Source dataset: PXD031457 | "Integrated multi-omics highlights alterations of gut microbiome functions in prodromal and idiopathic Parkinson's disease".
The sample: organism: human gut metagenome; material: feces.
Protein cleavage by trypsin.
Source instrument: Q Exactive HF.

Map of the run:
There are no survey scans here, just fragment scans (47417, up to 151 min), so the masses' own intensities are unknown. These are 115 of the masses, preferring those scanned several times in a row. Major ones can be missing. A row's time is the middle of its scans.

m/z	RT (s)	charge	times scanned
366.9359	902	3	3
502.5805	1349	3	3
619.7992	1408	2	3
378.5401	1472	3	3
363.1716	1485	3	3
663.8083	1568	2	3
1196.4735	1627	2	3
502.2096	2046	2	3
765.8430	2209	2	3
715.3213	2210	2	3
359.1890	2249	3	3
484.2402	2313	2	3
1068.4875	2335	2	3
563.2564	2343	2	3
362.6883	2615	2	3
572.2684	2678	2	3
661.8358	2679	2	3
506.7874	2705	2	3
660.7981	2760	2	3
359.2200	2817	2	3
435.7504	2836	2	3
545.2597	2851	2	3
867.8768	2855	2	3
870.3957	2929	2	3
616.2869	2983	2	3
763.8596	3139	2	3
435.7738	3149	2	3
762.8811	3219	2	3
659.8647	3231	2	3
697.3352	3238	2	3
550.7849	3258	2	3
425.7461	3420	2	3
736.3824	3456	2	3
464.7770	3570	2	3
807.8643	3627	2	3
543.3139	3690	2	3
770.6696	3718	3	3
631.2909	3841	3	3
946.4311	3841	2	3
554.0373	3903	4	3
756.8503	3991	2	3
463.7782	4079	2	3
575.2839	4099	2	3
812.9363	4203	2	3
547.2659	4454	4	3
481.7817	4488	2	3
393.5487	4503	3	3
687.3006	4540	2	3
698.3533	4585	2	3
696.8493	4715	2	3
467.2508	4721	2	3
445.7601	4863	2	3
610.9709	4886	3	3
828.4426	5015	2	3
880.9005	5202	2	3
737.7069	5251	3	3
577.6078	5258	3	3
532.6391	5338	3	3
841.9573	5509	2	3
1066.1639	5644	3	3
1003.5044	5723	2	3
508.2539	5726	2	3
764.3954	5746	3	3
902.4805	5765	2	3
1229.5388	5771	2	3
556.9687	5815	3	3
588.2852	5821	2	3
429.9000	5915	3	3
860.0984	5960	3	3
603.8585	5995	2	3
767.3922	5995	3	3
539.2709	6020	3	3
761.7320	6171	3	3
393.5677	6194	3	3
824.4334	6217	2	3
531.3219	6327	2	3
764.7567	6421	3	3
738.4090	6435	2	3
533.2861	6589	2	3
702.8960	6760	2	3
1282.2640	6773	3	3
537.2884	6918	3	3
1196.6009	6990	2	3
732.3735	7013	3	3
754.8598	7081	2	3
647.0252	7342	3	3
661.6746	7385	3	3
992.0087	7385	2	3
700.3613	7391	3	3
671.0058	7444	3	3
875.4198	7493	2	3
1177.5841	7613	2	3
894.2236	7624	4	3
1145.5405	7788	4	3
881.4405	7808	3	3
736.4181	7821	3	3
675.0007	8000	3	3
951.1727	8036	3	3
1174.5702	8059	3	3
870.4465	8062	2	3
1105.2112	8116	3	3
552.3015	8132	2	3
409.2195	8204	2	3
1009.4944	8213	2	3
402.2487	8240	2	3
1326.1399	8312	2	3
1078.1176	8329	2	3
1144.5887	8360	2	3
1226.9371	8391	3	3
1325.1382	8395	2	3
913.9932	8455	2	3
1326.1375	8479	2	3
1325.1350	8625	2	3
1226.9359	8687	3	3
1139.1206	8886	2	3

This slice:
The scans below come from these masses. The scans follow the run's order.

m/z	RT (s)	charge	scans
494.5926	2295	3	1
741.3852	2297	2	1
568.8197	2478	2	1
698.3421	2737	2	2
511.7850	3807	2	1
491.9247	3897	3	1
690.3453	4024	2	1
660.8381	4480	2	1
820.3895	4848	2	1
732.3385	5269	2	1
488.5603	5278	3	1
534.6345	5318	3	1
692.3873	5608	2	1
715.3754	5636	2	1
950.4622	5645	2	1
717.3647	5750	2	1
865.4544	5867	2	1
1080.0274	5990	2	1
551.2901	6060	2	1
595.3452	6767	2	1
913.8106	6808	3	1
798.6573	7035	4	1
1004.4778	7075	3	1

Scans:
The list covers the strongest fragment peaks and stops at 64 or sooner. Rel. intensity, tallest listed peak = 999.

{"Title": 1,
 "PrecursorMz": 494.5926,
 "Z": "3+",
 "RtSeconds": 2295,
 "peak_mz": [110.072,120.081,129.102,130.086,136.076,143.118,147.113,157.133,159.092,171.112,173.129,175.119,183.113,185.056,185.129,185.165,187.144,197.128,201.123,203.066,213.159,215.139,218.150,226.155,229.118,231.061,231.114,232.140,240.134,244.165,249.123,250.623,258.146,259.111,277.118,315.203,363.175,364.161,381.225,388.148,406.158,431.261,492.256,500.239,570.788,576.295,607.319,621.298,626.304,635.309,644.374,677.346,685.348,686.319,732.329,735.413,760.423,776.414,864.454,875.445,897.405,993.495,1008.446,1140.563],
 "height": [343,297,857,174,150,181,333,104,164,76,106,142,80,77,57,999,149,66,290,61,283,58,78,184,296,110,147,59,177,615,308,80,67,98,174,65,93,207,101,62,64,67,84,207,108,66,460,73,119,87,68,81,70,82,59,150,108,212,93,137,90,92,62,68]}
Best match: IVEFEEKPEHPK [99%]
Assignments: 147.113 is y1, 244.165 is y2, 381.225 is y3, 607.319 is y5, 735.413 is y6, 864.454 is y7, 993.495 is y8, 1140.563 is y9, 570.788 is y9^2+, 635.309 is y10^2+, 213.159 is b2, 875.445 is b7, 129.102 is y1-H2O, 130.086 is y1-NH3, 226.155 is y2-H2O, 492.256 is y4-H2O, 626.304 is y10-H2O^2+, 185.165 is a2, 201.123 is internal VE-CO, 229.118 is internal VE, 240.134 is internal EK-H2O, 249.123 is internal EF-CO, 258.146 is internal EK, 277.118 is internal EF, 364.161 is internal PEH, 388.148 is internal EFE-H2O, 406.158 is internal EFE, 110.072 is H immonium, 120.081 is F immonium

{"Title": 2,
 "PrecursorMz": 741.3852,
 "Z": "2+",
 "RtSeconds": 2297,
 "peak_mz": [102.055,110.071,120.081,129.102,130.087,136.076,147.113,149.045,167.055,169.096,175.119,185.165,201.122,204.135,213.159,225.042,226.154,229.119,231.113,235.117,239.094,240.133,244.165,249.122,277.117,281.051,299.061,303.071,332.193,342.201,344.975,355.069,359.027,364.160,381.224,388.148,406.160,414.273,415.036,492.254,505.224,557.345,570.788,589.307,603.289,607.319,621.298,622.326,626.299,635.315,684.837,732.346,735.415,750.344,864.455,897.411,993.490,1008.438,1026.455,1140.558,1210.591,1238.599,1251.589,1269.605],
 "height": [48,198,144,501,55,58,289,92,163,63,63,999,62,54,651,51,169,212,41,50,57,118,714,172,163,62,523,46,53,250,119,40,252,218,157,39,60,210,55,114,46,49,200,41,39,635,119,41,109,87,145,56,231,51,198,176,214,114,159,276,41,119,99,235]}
The same neutral mass as scan 1, in a different charge state and at about the same time. Shared peaks include that scan's y3, y5, y6, y7, y8, y9, y9^2+ and y10^2+.
Best match: IVEFEEKPEHPK [99%]
Assignments: 147.113 is y1, 244.165 is y2, 381.224 is y3, 607.319 is y5, 735.415 is y6, 864.455 is y7, 993.490 is y8, 1140.558 is y9, 570.788 is y9^2+, 1269.605 is y10, 635.315 is y10^2+, 684.837 is y11^2+, 213.159 is b2, 342.201 is b3, 1238.599 is b10, 129.102 is y1-H2O, 130.087 is y1-NH3, 226.154 is y2-H2O, 492.254 is y4-H2O, 589.307 is y5-H2O, 1251.589 is y10-H2O, 626.299 is y10-H2O^2+, 185.165 is a2, 201.122 is internal VE-CO, 229.119 is internal VE, 235.117 is internal HP, 249.122 is internal EF-CO, 277.117 is internal EF, 364.160 is internal PEH, 388.148 is internal EFE-H2O, 406.160 is internal EFE, 505.224 is internal VEFE, 102.055 is E immonium, 110.071 is H immonium, 120.081 is F immonium

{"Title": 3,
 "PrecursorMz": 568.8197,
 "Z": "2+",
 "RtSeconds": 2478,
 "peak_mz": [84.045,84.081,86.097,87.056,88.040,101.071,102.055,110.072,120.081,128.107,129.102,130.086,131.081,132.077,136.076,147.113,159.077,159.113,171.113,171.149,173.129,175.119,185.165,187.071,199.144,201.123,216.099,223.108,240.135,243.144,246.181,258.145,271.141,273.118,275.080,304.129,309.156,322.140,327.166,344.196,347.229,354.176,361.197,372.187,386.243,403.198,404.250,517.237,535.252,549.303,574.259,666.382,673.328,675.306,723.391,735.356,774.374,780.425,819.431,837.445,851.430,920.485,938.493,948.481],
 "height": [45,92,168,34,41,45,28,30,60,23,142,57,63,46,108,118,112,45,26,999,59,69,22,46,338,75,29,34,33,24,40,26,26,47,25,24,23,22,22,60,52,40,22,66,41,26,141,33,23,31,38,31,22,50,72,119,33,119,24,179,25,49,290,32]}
Best match: VVTGGGVYGTVK [99%]
Assignments: 147.113 is y1, 246.181 is y2, 347.229 is y3, 404.250 is y4, 666.382 is y6, 780.425 is y8, 837.445 is y9, 938.493 is y10, 199.144 is b2, 129.102 is y1-H2O, 130.086 is y1-NH3, 386.243 is y4-H2O, 549.303 is y5-H2O, 819.431 is y9-H2O, 920.485 is y10-H2O, 171.149 is a2, 131.081 is internal TG-CO, 159.077 is internal TG, 173.129 is internal VT-CO, 201.123 is internal VT, 216.099 is internal TGG, 240.135 is internal VTG-H2O, 258.145 is internal VTG, 271.141 is internal GGGV, 273.118 is internal TGGG, 304.129 is internal YGT-H2O, 322.140 is internal YGT, 84.081 is K-NH3 immonium, 136.076 is Y immonium

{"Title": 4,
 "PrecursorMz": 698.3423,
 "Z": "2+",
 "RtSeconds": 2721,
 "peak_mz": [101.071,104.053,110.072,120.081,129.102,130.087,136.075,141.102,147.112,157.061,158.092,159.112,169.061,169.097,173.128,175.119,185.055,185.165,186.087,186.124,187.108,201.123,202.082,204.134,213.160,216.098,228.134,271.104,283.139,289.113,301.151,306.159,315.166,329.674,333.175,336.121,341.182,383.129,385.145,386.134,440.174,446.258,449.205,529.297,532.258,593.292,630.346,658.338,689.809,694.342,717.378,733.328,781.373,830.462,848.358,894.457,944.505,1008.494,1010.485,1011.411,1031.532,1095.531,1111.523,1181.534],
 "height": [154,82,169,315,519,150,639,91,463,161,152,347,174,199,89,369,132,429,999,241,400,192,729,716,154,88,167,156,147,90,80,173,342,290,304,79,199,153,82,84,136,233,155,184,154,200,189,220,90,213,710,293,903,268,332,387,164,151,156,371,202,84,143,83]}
Best match: VSNSNISTM[Oxidation]LEGK [99%]
Assignments: 147.112 is y1, 204.134 is y2, 333.175 is y3, 446.258 is y4, 593.292 is y5, 694.342 is y6, 781.373 is y7, 894.457 is y8, 1008.494 is y9, 1095.531 is y10, 187.108 is b2, 301.151 is b3, 129.102 is y1-H2O, 130.087 is y1-NH3, 186.124 is y2-H2O, 315.166 is y3-H2O, 529.297 is y5-CH4SO, 630.346 is y6-CH4SO, 717.378 is y7-CH4SO, 830.462 is y8-CH4SO, 944.505 is y9-CH4SO, 1031.532 is y10-CH4SO, 169.097 is b2-H2O, 283.139 is b3-H2O, 159.112 is a2, 271.104 is internal SNS-H2O, 289.113 is internal SNS, 336.121 is internal STM[Oxidation], 449.205 is internal ISTM[Oxidation], 104.053 is M immonium

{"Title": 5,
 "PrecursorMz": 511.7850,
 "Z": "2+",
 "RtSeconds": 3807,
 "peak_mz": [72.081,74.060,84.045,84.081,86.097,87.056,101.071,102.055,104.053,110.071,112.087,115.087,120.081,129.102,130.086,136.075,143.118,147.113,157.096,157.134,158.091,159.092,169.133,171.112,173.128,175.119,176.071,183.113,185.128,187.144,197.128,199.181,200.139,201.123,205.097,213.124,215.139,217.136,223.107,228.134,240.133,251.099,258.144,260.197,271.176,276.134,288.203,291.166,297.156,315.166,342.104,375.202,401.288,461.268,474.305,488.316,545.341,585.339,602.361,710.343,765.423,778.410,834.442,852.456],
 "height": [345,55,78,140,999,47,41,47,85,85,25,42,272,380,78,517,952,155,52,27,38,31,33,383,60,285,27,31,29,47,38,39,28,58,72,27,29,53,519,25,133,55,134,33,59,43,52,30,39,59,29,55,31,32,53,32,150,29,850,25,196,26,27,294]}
Best match: GLSYGGSLIR [99%]
Assignments: 175.119 is y1, 288.203 is y2, 401.288 is y3, 488.316 is y4, 545.341 is y5, 602.361 is y6, 765.423 is y7, 852.456 is y8, 171.112 is b2, 258.144 is b3, 158.091 is y1-NH3, 271.176 is y2-NH3, 585.339 is y6-NH3, 834.442 is y8-H2O, 240.133 is b3-H2O, 143.118 is a2, 173.128 is internal LS-CO, 183.113 is internal LS-H2O, 201.123 is internal LS, 315.166 is internal GGSL, 86.097 is L/I immonium, 112.087 is R-NH3 immonium, 136.075 is Y immonium

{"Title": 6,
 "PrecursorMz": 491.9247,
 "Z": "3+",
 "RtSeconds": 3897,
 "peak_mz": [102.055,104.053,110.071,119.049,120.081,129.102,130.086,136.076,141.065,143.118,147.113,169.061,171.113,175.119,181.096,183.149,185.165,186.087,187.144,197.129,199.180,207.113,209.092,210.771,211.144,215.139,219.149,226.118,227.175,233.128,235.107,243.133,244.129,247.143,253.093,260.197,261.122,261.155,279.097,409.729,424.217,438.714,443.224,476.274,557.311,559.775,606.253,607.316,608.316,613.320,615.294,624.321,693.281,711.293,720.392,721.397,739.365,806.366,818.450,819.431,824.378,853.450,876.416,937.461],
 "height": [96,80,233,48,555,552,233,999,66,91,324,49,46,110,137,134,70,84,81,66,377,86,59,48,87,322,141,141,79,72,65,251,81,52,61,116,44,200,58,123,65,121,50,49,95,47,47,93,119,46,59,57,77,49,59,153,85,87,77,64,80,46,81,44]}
Best match: ILELEHDSLYNK [99%]
Assignments: 147.113 is y1, 261.155 is y2, 424.217 is y3, 739.365 is y6, 876.416 is y7, 438.714 is y7^2+, 559.775 is y9^2+, 227.175 is b2, 937.461 is b8, 129.102 is y1-H2O, 130.086 is y1-NH3, 244.129 is y2-NH3, 615.294 is y10-H2O^2+, 199.180 is a2, 102.055 is E immonium, 110.071 is H immonium, 136.076 is Y immonium

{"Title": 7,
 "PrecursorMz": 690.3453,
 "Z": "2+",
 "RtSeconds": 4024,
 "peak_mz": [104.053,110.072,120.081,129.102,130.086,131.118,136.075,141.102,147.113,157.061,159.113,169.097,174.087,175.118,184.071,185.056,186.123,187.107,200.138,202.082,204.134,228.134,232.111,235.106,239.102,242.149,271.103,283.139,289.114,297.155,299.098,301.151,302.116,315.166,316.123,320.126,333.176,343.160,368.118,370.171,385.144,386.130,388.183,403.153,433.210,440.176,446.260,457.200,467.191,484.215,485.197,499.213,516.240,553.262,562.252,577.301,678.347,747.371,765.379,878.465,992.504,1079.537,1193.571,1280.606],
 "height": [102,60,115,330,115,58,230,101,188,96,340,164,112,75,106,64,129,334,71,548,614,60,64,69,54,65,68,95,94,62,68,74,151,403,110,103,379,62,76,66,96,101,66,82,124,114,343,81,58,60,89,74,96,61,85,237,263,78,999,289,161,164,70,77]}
Against scan 4, the neutral mass is about 15.99 Da lighter. Recurring here: scan 4's b2, b3, y1, y2, y3 and y4. Moved by the same mass: that scan's y5 to 577.301, y6 to 678.347, y7 to 765.379, y8 to 878.465, y9 to 992.504.
Best match: VSNSNISTMLEGK [99%]
Assignments: 147.113 is y1, 204.134 is y2, 333.176 is y3, 446.260 is y4, 577.301 is y5, 678.347 is y6, 765.379 is y7, 878.465 is y8, 992.504 is y9, 1079.537 is y10, 1193.571 is y11, 1280.606 is y12, 187.107 is b2, 301.151 is b3, 388.183 is b4, 129.102 is y1-H2O, 130.086 is y1-NH3, 186.123 is y2-H2O, 315.166 is y3-H2O, 747.371 is y7-H2O, 169.097 is b2-H2O, 283.139 is b3-H2O, 370.171 is b4-H2O, 484.215 is b5-H2O, 485.197 is b5-NH3, 159.113 is a2, 174.087 is internal SN-CO, 184.071 is internal SN-H2O, 200.138 is internal NI-CO, 202.082 is internal SN, 228.134 is internal NI, 271.103 is internal SNS-H2O, 289.114 is internal SNS, 302.116 is internal STM-H2O, 316.123 is internal NSN, 320.126 is internal STM, 433.210 is internal ISTM, 104.053 is M immonium

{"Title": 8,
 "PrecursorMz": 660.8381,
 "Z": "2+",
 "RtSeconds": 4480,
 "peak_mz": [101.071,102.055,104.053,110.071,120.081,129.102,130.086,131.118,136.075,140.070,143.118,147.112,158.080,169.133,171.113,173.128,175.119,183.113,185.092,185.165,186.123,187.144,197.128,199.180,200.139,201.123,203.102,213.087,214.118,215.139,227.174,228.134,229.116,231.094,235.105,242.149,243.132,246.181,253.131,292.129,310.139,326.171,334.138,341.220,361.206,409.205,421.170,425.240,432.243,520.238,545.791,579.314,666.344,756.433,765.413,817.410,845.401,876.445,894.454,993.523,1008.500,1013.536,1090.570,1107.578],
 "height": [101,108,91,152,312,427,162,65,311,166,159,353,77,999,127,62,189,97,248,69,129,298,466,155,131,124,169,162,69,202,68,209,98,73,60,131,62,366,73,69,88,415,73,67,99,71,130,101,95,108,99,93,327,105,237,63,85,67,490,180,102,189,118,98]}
Best match: ETPVEVSFADVK [99%]
Assignments: 147.112 is y1, 246.181 is y2, 361.206 is y3, 432.243 is y4, 579.314 is y5, 666.344 is y6, 765.413 is y7, 894.454 is y8, 993.523 is y9, 1090.570 is y10, 545.791 is y10^2+, 231.094 is b2, 129.102 is y1-H2O, 130.086 is y1-NH3, 876.445 is y8-H2O, 213.087 is b2-H2O, 310.139 is b3-H2O, 409.205 is b4-H2O, 102.055 is a1, 203.102 is a2, 326.171 is internal PVE, 334.138 is internal FAD, 421.170 is internal SFAD, 425.240 is internal PVEV, 120.081 is F immonium

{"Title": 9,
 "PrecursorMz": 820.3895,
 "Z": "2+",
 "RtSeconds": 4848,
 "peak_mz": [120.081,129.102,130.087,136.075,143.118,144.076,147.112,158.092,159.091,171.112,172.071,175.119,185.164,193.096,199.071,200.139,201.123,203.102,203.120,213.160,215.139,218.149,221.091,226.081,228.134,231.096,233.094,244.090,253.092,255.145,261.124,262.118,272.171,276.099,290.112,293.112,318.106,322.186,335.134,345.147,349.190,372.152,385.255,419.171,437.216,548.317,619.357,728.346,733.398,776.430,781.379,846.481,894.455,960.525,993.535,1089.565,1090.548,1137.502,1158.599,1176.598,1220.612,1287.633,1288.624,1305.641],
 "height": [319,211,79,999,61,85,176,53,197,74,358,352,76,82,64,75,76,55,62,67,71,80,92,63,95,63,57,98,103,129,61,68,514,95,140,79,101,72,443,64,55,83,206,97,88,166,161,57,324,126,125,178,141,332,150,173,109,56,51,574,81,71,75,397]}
Best match: NGYESENLNAYLPR [99%]
Assignments: 175.119 is y1, 272.171 is y2, 385.255 is y3, 548.317 is y4, 619.357 is y5, 733.398 is y6, 846.481 is y7, 960.525 is y8, 1089.565 is y9, 1176.598 is y10, 1305.641 is y11, 172.071 is b2, 335.134 is b3, 158.092 is y1-NH3, 255.145 is y2-NH3, 1287.633 is y11-H2O, 1288.624 is y11-NH3, 318.106 is b3-NH3, 144.076 is a2, 193.096 is internal GY-CO, 200.139 is internal NL-CO, 221.091 is internal GY, 226.081 is internal EN-H2O, 228.134 is internal NL, 244.090 is internal EN, 293.112 is internal YE, 136.075 is Y immonium

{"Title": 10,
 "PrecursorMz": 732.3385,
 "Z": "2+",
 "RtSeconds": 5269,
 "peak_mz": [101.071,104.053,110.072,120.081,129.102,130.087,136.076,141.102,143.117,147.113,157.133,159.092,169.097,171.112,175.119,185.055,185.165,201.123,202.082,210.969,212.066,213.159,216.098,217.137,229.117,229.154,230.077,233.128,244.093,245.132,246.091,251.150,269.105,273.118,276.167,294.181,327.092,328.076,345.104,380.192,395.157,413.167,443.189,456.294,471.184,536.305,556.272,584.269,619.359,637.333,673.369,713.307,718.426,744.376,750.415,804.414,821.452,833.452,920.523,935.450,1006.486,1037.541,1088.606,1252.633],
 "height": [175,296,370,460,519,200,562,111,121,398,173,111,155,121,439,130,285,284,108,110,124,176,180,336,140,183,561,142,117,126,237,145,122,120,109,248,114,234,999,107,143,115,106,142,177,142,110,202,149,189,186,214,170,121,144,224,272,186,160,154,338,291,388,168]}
Best match: DNDIAMMHLEFK [99%]
Assignments: 147.113 is y1, 294.181 is y2, 536.305 is y4, 673.369 is y5, 804.414 is y6, 935.450 is y7, 1006.486 is y8, 230.077 is b2, 345.104 is b3, 129.102 is y1-H2O, 130.087 is y1-NH3, 212.066 is b2-H2O, 327.092 is b3-H2O, 328.076 is b3-NH3, 202.082 is a2, 380.192 is internal HLE, 471.184 is internal AMMH, 104.053 is M immonium, 110.072 is H immonium, 120.081 is F immonium

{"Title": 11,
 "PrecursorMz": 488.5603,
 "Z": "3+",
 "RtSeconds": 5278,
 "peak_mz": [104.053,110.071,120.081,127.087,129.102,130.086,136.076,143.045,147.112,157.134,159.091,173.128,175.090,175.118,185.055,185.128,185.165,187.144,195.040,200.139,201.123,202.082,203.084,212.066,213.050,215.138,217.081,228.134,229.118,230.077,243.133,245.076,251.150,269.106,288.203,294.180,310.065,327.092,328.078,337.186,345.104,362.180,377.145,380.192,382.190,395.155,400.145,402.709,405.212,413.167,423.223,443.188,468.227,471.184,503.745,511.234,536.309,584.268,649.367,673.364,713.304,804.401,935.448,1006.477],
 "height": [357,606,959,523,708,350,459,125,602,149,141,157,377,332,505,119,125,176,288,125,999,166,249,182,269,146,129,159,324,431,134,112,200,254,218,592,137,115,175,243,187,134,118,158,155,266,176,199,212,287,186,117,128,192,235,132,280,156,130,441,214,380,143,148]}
Same neutral mass as scan 10, at another charge and at about the same time. The peaks in common include that scan's b3, y1, y2, y4, y5, y6, y7 and y8.
Best match: DNDIAMMHLEFK [99%]
Assignments: 147.112 is y1, 294.180 is y2, 423.223 is y3, 536.309 is y4, 673.364 is y5, 337.186 is y5^2+, 804.401 is y6, 402.709 is y6^2+, 935.448 is y7, 468.227 is y7^2+, 1006.477 is y8, 503.745 is y8^2+, 230.077 is b2, 345.104 is b3, 129.102 is y1-H2O, 130.086 is y1-NH3, 405.212 is y3-H2O, 212.066 is b2-H2O, 213.050 is b2-NH3, 327.092 is b3-H2O, 328.078 is b3-NH3, 202.082 is a2, 157.134 is internal IA-CO, 175.090 is internal AM-CO, 185.128 is internal IA, 201.123 is internal DI-CO, 203.084 is internal AM, 215.138 is internal LE-CO, 229.118 is internal DI, 243.133 is internal LE, 251.150 is internal HL, 269.106 is internal MH, 362.180 is internal HLE-H2O, 380.192 is internal HLE, 382.190 is internal MHL, 400.145 is internal MMH, 471.184 is internal AMMH, 511.234 is internal MHLE, 104.053 is M immonium, 110.071 is H immonium, 120.081 is F immonium

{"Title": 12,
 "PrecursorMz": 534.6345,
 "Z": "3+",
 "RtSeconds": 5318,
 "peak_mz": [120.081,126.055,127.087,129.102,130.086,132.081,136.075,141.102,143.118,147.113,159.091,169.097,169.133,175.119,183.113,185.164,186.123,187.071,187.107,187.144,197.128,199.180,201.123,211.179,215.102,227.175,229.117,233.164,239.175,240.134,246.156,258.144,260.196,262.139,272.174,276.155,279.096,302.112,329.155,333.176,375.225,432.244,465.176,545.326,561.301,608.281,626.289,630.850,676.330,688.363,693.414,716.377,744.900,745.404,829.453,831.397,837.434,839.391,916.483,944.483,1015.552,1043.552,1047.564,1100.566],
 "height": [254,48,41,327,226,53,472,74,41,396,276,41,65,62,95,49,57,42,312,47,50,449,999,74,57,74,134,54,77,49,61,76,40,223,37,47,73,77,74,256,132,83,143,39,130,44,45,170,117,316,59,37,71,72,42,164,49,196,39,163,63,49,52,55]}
Best match: LIDGRPLYELVGEK [99%]
Assignments: 147.113 is y1, 276.155 is y2, 333.176 is y3, 432.244 is y4, 545.326 is y5, 837.434 is y7, 1047.564 is y9, 630.850 is y11^2+, 688.363 is y12^2+, 744.900 is y13^2+, 227.175 is b2, 129.102 is y1-H2O, 130.086 is y1-NH3, 258.144 is y2-H2O, 199.180 is a2, 329.155 is internal DGR, 136.075 is Y immonium, 745.404 is y13^2+ isotope

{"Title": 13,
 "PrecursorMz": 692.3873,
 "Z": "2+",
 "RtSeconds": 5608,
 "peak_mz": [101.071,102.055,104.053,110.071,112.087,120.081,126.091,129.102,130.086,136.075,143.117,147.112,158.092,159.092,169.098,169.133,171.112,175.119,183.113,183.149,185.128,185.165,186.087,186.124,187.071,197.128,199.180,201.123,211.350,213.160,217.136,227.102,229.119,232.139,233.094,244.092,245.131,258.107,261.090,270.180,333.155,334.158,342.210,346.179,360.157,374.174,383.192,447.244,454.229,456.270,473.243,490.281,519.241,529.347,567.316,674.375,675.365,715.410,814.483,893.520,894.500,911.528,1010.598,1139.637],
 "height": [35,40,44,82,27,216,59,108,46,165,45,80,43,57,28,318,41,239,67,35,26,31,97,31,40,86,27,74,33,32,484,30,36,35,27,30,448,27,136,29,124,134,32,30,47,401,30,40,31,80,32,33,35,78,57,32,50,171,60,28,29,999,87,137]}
Best match: IMEVPVGEALIGR [99%]
Assignments: 175.119 is y1, 232.139 is y2, 529.347 is y5, 715.410 is y7, 814.483 is y8, 911.528 is y9, 456.270 is y9^2+, 1010.598 is y10, 1139.637 is y11, 245.131 is b2, 374.174 is b3, 473.243 is b4, 158.092 is y1-NH3, 893.520 is y9-H2O, 894.500 is y9-NH3, 217.136 is a2, 346.179 is a3, 143.117 is internal IG-CO, 169.133 is internal VP-CO, 171.112 is internal IG, 185.128 is internal AL, 187.071 is internal GE, 197.128 is internal VP, 201.123 is internal EV-CO, 229.119 is internal EV, 233.094 is internal ME-CO, 258.107 is internal GEA, 261.090 is internal ME, 360.157 is internal MEV, 383.192 is internal PVGE, 454.229 is internal PVGEA, 567.316 is internal PVGEAL, 102.055 is E immonium, 104.053 is M immonium, 112.087 is R-NH3 immonium

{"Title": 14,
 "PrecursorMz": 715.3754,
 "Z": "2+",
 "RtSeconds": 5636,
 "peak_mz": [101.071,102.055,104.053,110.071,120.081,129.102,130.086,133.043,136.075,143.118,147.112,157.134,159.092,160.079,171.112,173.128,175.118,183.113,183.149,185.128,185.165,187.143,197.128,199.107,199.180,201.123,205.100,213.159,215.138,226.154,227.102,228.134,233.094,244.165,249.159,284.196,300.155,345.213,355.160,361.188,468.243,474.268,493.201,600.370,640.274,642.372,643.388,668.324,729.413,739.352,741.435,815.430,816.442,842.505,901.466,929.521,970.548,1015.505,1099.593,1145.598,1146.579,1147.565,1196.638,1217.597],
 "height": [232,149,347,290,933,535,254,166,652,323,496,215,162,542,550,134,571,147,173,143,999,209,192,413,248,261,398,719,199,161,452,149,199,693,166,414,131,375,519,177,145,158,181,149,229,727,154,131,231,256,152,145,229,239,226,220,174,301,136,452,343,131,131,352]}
Best match: IVAMNC[Carbamidomethyl]VPIAWR [98%]
Assignments: 175.118 is y1, 642.372 is y5, 741.435 is y6, 901.466 is y7, 1015.505 is y8, 1217.597 is y10, 213.159 is b2, 284.196 is b3, 185.165 is a2, 104.053 is M immonium, 133.043 is C(cam) immonium, 159.092 is W immonium

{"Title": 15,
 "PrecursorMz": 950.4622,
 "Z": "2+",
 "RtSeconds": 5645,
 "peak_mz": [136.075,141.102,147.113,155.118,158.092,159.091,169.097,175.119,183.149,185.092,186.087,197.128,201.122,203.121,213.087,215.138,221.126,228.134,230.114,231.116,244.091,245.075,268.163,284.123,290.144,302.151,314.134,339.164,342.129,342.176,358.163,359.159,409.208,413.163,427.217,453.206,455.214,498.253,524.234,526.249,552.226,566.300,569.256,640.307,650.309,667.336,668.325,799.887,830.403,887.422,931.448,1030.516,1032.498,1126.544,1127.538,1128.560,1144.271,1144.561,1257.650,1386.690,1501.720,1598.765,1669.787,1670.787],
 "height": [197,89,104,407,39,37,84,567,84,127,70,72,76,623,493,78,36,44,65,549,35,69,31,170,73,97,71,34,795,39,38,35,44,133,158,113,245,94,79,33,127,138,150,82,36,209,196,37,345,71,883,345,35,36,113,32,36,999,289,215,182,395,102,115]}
Best match: VMAPDEINVTYTLYDR [99%]
Assignments: 175.119 is y1, 290.144 is y2, 453.206 is y3, 566.300 is y4, 667.336 is y5, 830.403 is y6, 931.448 is y7, 1030.516 is y8, 1144.561 is y9, 1257.650 is y10, 1386.690 is y11, 1501.720 is y12, 1598.765 is y13, 799.887 is y13^2+, 1669.787 is y14, 231.116 is b2, 302.151 is b3, 158.092 is y1-NH3, 650.309 is y5-NH3, 1126.544 is y9-H2O, 1127.538 is y9-NH3, 203.121 is a2, 141.102 is internal AP-CO, 169.097 is internal AP, 185.092 is internal PD-CO, 197.128 is internal TL-H2O, 201.122 is internal VT, 213.087 is internal PD, 215.138 is internal TL, 228.134 is internal IN, 245.075 is internal DE, 284.123 is internal APD, 342.129 is internal PDE, 358.163 is internal DEI, 413.163 is internal APDE, 455.214 is internal PDEI, 569.256 is internal PDEIN, 668.325 is internal PDEINV, 136.075 is Y immonium, 1670.787 is y14 isotope

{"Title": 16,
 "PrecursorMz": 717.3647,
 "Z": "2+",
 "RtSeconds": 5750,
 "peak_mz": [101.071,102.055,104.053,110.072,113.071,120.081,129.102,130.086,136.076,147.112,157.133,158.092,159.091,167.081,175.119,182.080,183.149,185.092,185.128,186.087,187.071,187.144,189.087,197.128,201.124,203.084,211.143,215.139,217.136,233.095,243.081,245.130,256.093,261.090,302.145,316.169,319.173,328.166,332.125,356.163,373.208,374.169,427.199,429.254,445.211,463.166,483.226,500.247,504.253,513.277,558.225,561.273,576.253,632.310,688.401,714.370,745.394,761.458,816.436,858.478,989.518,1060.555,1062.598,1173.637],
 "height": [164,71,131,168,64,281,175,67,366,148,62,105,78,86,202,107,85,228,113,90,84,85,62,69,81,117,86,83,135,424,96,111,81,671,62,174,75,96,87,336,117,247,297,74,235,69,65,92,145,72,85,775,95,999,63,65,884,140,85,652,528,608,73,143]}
Best match: EMIAMLLAGGQGSR [99%]
Assignments: 175.119 is y1, 319.173 is y3, 504.253 is y5, 561.273 is y6, 632.310 is y7, 745.394 is y8, 858.478 is y9, 989.518 is y10, 1060.555 is y11, 1173.637 is y12, 261.090 is b2, 445.211 is b4, 576.253 is b5, 158.092 is y1-NH3, 302.145 is y3-NH3, 243.081 is b2-H2O, 356.163 is b3-H2O, 427.199 is b4-H2O, 102.055 is a1, 233.095 is a2, 157.133 is internal IA-CO, 185.128 is internal IA, 186.087 is internal GQ, 203.084 is internal AM, 217.136 is internal MI-CO, 245.130 is internal MI, 316.169 is internal MIA, 429.254 is internal IAML, 101.071 is Q immonium, 104.053 is M immonium

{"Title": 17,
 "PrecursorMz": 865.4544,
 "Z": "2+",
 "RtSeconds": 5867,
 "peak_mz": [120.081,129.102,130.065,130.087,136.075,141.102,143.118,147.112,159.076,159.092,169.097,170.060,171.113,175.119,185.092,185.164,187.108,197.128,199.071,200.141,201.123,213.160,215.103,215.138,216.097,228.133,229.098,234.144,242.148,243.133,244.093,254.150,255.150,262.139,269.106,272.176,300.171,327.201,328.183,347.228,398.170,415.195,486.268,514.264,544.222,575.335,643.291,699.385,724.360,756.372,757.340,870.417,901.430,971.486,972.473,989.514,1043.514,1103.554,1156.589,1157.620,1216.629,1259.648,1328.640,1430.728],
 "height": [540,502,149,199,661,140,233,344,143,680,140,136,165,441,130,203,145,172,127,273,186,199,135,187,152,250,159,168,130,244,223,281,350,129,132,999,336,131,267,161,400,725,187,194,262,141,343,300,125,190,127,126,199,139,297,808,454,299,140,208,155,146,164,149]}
Best match: WIDVLNPSTEEVISK [99%]
Assignments: 147.112 is y1, 234.144 is y2, 347.228 is y3, 575.335 is y5, 989.514 is y9, 1103.554 is y10, 1216.629 is y11, 1430.728 is y13, 300.171 is b2, 415.195 is b3, 514.264 is b4, 129.102 is y1-H2O, 130.087 is y1-NH3, 972.473 is y9-NH3, 724.360 is b6-NH3, 272.176 is a2, 486.268 is a4, 327.201 is internal VLN, 328.183 is internal IDV, 544.222 is internal PSTEE, 643.291 is internal PSTEEV, 159.092 is W immonium

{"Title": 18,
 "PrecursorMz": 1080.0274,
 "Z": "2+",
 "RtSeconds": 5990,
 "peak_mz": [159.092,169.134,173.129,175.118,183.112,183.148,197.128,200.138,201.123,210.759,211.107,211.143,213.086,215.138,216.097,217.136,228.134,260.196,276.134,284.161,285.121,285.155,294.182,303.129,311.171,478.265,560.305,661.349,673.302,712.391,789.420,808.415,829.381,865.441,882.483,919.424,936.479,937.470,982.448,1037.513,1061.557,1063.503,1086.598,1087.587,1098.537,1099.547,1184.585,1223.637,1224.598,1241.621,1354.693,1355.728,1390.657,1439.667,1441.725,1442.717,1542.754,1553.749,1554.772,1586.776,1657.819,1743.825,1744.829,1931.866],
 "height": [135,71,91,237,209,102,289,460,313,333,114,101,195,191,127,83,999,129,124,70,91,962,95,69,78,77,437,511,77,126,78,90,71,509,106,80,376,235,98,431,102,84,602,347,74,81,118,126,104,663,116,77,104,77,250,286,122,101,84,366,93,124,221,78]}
Best match: NLGMSNTSLGFTAGFTGNEIK [99%]
Assignments: 260.196 is y2, 560.305 is y5, 661.349 is y6, 808.415 is y7, 865.441 is y8, 936.479 is y9, 1037.513 is y10, 1184.585 is y11, 1241.621 is y12, 1354.693 is y13, 1441.725 is y14, 1542.754 is y15, 1743.825 is y17, 228.134 is b2, 285.155 is b3, 1224.598 is y12-NH3, 211.107 is b2-NH3, 200.138 is a2, 173.129 is internal SL-CO, 183.112 is internal SL-H2O, 201.123 is internal SL, 216.097 is internal NT, 276.134 is internal AGF, 303.129 is internal SNT, 1442.717 is y14 isotope, 1744.829 is y17 isotope

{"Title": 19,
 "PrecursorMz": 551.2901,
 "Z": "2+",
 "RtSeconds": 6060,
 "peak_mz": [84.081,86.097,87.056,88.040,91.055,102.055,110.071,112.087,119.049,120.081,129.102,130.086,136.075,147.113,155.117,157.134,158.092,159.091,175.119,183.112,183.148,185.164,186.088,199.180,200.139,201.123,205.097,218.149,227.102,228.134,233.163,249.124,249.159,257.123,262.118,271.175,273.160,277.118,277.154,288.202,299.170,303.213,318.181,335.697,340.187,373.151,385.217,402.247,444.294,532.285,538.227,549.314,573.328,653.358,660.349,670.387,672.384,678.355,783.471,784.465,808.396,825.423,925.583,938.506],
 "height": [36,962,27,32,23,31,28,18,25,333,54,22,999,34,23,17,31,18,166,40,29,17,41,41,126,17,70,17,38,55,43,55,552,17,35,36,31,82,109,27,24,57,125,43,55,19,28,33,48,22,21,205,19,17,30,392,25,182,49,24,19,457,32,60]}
Best match: YLFEFNIR [99%]
Assignments: 175.119 is y1, 288.202 is y2, 402.247 is y3, 549.314 is y4, 678.355 is y5, 825.423 is y6, 938.506 is y7, 277.154 is b2, 158.092 is y1-NH3, 271.175 is y2-NH3, 385.217 is y3-NH3, 532.285 is y4-NH3, 660.349 is y5-H2O, 808.396 is y6-NH3, 249.159 is a2, 200.139 is internal NI-CO, 228.134 is internal NI, 249.124 is internal FE-CO, 262.118 is internal FN, 277.118 is internal FE, 538.227 is internal FEFN, 86.097 is L/I immonium, 87.056 is N immonium, 102.055 is E immonium, 112.087 is R-NH3 immonium, 120.081 is F immonium, 136.075 is Y immonium

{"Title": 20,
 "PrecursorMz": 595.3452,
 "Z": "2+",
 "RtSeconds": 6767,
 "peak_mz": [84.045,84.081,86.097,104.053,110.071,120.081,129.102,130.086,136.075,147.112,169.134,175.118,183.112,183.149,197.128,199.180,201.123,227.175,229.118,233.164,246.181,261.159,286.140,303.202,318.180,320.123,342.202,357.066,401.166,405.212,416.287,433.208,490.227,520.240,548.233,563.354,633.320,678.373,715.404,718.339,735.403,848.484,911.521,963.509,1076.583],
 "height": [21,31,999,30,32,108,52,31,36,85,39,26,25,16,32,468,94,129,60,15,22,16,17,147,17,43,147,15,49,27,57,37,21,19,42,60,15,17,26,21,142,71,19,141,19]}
Best match: LLDIGDFIGVK [99%]
Assignments: 147.112 is y1, 246.181 is y2, 303.202 is y3, 416.287 is y4, 563.354 is y5, 735.403 is y7, 848.484 is y8, 963.509 is y9, 227.175 is b2, 342.202 is b3, 129.102 is y1-H2O, 130.086 is y1-NH3, 199.180 is a2, 201.123 is internal LD-CO, 229.118 is internal LD, 233.164 is internal FI-CO, 261.159 is internal FI, 286.140 is internal DIG, 318.180 is internal FIG, 320.123 is internal GDF, 401.166 is internal DIGD, 433.208 is internal IGDF, 84.081 is K-NH3 immonium, 86.097 is L/I immonium, 120.081 is F immonium

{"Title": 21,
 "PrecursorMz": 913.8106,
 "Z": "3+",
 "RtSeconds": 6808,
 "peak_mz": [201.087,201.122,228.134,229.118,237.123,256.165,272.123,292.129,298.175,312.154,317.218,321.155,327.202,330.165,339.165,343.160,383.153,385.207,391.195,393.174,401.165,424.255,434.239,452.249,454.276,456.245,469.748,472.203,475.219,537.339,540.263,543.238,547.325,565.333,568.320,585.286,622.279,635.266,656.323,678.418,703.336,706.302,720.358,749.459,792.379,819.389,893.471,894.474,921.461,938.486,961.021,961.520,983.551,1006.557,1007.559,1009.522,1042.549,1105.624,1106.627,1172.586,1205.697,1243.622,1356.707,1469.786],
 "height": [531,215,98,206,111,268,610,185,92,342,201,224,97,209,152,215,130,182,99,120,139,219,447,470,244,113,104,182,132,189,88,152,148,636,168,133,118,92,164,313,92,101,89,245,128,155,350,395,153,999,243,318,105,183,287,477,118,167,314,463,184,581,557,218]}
Best match: AIAEAEAYPGPSLIIAYAPC[Carbamidomethyl]INHGIK [99%]
Assignments: 317.218 is y3, 454.276 is y4, 568.320 is y5, 938.486 is y8, 469.748 is y8^2+, 1009.522 is y9, 1172.586 is y10, 1243.622 is y11, 1356.707 is y12, 1469.786 is y13, 961.021 is y18^2+, 1042.549 is y19^2+, 256.165 is b3, 385.207 is b4, 456.245 is b5, 585.286 is b6, 656.323 is b7, 819.389 is b8, 921.461 is y8-NH3, 272.123 is internal AEA, 298.175 is internal PSL, 339.165 is internal PGPS, 401.165 is internal AEAE, 452.249 is internal PGPSL, 565.333 is internal PGPSLI, 622.279 is internal PC[Carbamidomethyl]INH, 961.520 is y18^2+ isotope
Further peaks fit a co-eluting peptide: DLTYQVVLGEYNLAVK (2+), giving 229.118 is b2, 330.165 is b3, 720.358 is b6, 893.471 is y8, 1006.557 is y9, 1105.624 is y10

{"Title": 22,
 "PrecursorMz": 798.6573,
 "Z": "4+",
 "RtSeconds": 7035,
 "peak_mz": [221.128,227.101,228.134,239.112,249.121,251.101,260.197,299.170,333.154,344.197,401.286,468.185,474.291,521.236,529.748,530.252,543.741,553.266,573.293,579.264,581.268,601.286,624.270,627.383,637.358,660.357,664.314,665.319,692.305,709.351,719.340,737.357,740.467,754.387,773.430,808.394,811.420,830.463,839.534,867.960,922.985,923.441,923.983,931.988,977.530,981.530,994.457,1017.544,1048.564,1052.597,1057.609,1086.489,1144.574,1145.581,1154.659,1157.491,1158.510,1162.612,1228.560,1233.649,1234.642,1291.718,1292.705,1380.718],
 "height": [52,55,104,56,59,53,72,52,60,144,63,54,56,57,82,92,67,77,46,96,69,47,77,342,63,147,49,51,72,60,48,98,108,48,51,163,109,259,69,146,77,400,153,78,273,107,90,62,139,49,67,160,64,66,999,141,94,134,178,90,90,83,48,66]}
Best match: GSNLHDLADYAAVQINDTHPSMVIPELIR at M+2 [99%]
Assignments: 401.286 is y3, 627.383 is y5, 740.467 is y6, 839.534 is y7, 1057.609 is y9, 1154.659 is y10, 1291.718 is y11, 811.420 is y14^2+, 867.960 is y15^2+, 931.988 is y16^2+, 981.530 is y17^2+, 624.270 is b6, 737.357 is b7, 808.394 is b8, 1086.489 is b10, 543.741 is b10^2+, 579.264 is b11^2+, 1228.560 is b12, 664.314 is b13^2+, 637.358 is y11-H2O^2+, 922.985 is y16-H2O^2+, 719.340 is b7-H2O, 227.101 is internal PE, 228.134 is internal NL, 239.112 is internal TH, 299.170 is internal AVQ, 344.197 is internal MVI, 468.185 is internal NDTH

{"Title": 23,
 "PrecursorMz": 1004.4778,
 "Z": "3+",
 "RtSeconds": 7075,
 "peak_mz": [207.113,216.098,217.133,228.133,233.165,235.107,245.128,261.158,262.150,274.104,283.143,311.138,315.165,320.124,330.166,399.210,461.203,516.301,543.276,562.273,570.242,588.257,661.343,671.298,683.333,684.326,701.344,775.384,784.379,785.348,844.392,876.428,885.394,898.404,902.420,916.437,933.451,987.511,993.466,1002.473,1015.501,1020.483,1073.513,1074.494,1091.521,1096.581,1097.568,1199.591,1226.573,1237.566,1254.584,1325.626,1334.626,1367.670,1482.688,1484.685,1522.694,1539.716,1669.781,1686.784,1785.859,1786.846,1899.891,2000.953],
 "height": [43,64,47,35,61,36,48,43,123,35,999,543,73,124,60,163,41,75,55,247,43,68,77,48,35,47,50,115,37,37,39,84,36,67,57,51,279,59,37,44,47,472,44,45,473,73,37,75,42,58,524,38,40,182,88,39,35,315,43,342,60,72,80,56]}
Best match: YFLGGSSADLTNVFGDIYASGTNVYHSR [99%]
Assignments: 262.150 is y2, 399.210 is y3, 562.273 is y4, 661.343 is y5, 775.384 is y6, 876.428 is y7, 933.451 is y8, 1020.483 is y9, 1091.521 is y10, 1254.584 is y11, 1367.670 is y12, 1482.688 is y13, 1539.716 is y14, 1686.784 is y15, 1785.859 is y16, 1899.891 is y17, 2000.953 is y18, 1237.566 is y23^2+, 311.138 is b2, 1226.573 is b12, 1325.626 is b13, 245.128 is y2-NH3, 916.437 is y8-NH3, 1002.473 is y9-H2O, 1073.513 is y10-H2O, 1074.494 is y10-NH3, 1522.694 is y14-NH3, 993.466 is b10-H2O, 283.143 is a2, 207.113 is internal YA-CO, 216.098 is internal TN, 228.133 is internal LGG, 233.165 is internal FL-CO, 235.107 is internal YA, 261.158 is internal FL, 274.104 is internal SAD, 315.165 is internal TNV, 320.124 is internal FGD, 330.166 is internal DLT

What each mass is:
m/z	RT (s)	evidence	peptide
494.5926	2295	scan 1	IVEFEEKPEHPK
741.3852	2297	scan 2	IVEFEEKPEHPK
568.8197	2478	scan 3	VVTGGGVYGTVK
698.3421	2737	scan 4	VSNSNISTM[Oxidation]LEGK
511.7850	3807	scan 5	GLSYGGSLIR
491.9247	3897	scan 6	ILELEHDSLYNK
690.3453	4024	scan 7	VSNSNISTMLEGK
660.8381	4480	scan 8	ETPVEVSFADVK
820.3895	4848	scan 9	NGYESENLNAYLPR
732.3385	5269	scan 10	DNDIAMMHLEFK
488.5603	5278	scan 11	DNDIAMMHLEFK
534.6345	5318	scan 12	LIDGRPLYELVGEK
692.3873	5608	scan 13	IMEVPVGEALIGR
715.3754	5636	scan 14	IVAMNC[Carbamidomethyl]VPIAWR
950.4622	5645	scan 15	VMAPDEINVTYTLYDR
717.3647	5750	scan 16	EMIAMLLAGGQGSR
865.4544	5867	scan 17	WIDVLNPSTEEVISK
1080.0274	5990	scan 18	NLGMSNTSLGFTAGFTGNEIK
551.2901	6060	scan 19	YLFEFNIR
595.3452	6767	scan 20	LLDIGDFIGVK
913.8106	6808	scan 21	AIAEAEAYPGPSLIIAYAPC[Carbamidomethyl]INHGIK
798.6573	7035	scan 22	GSNLHDLADYAAVQINDTHPSMVIPELIR at M+2
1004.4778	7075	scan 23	YFLGGSSADLTNVFGDIYASGTNVYHSR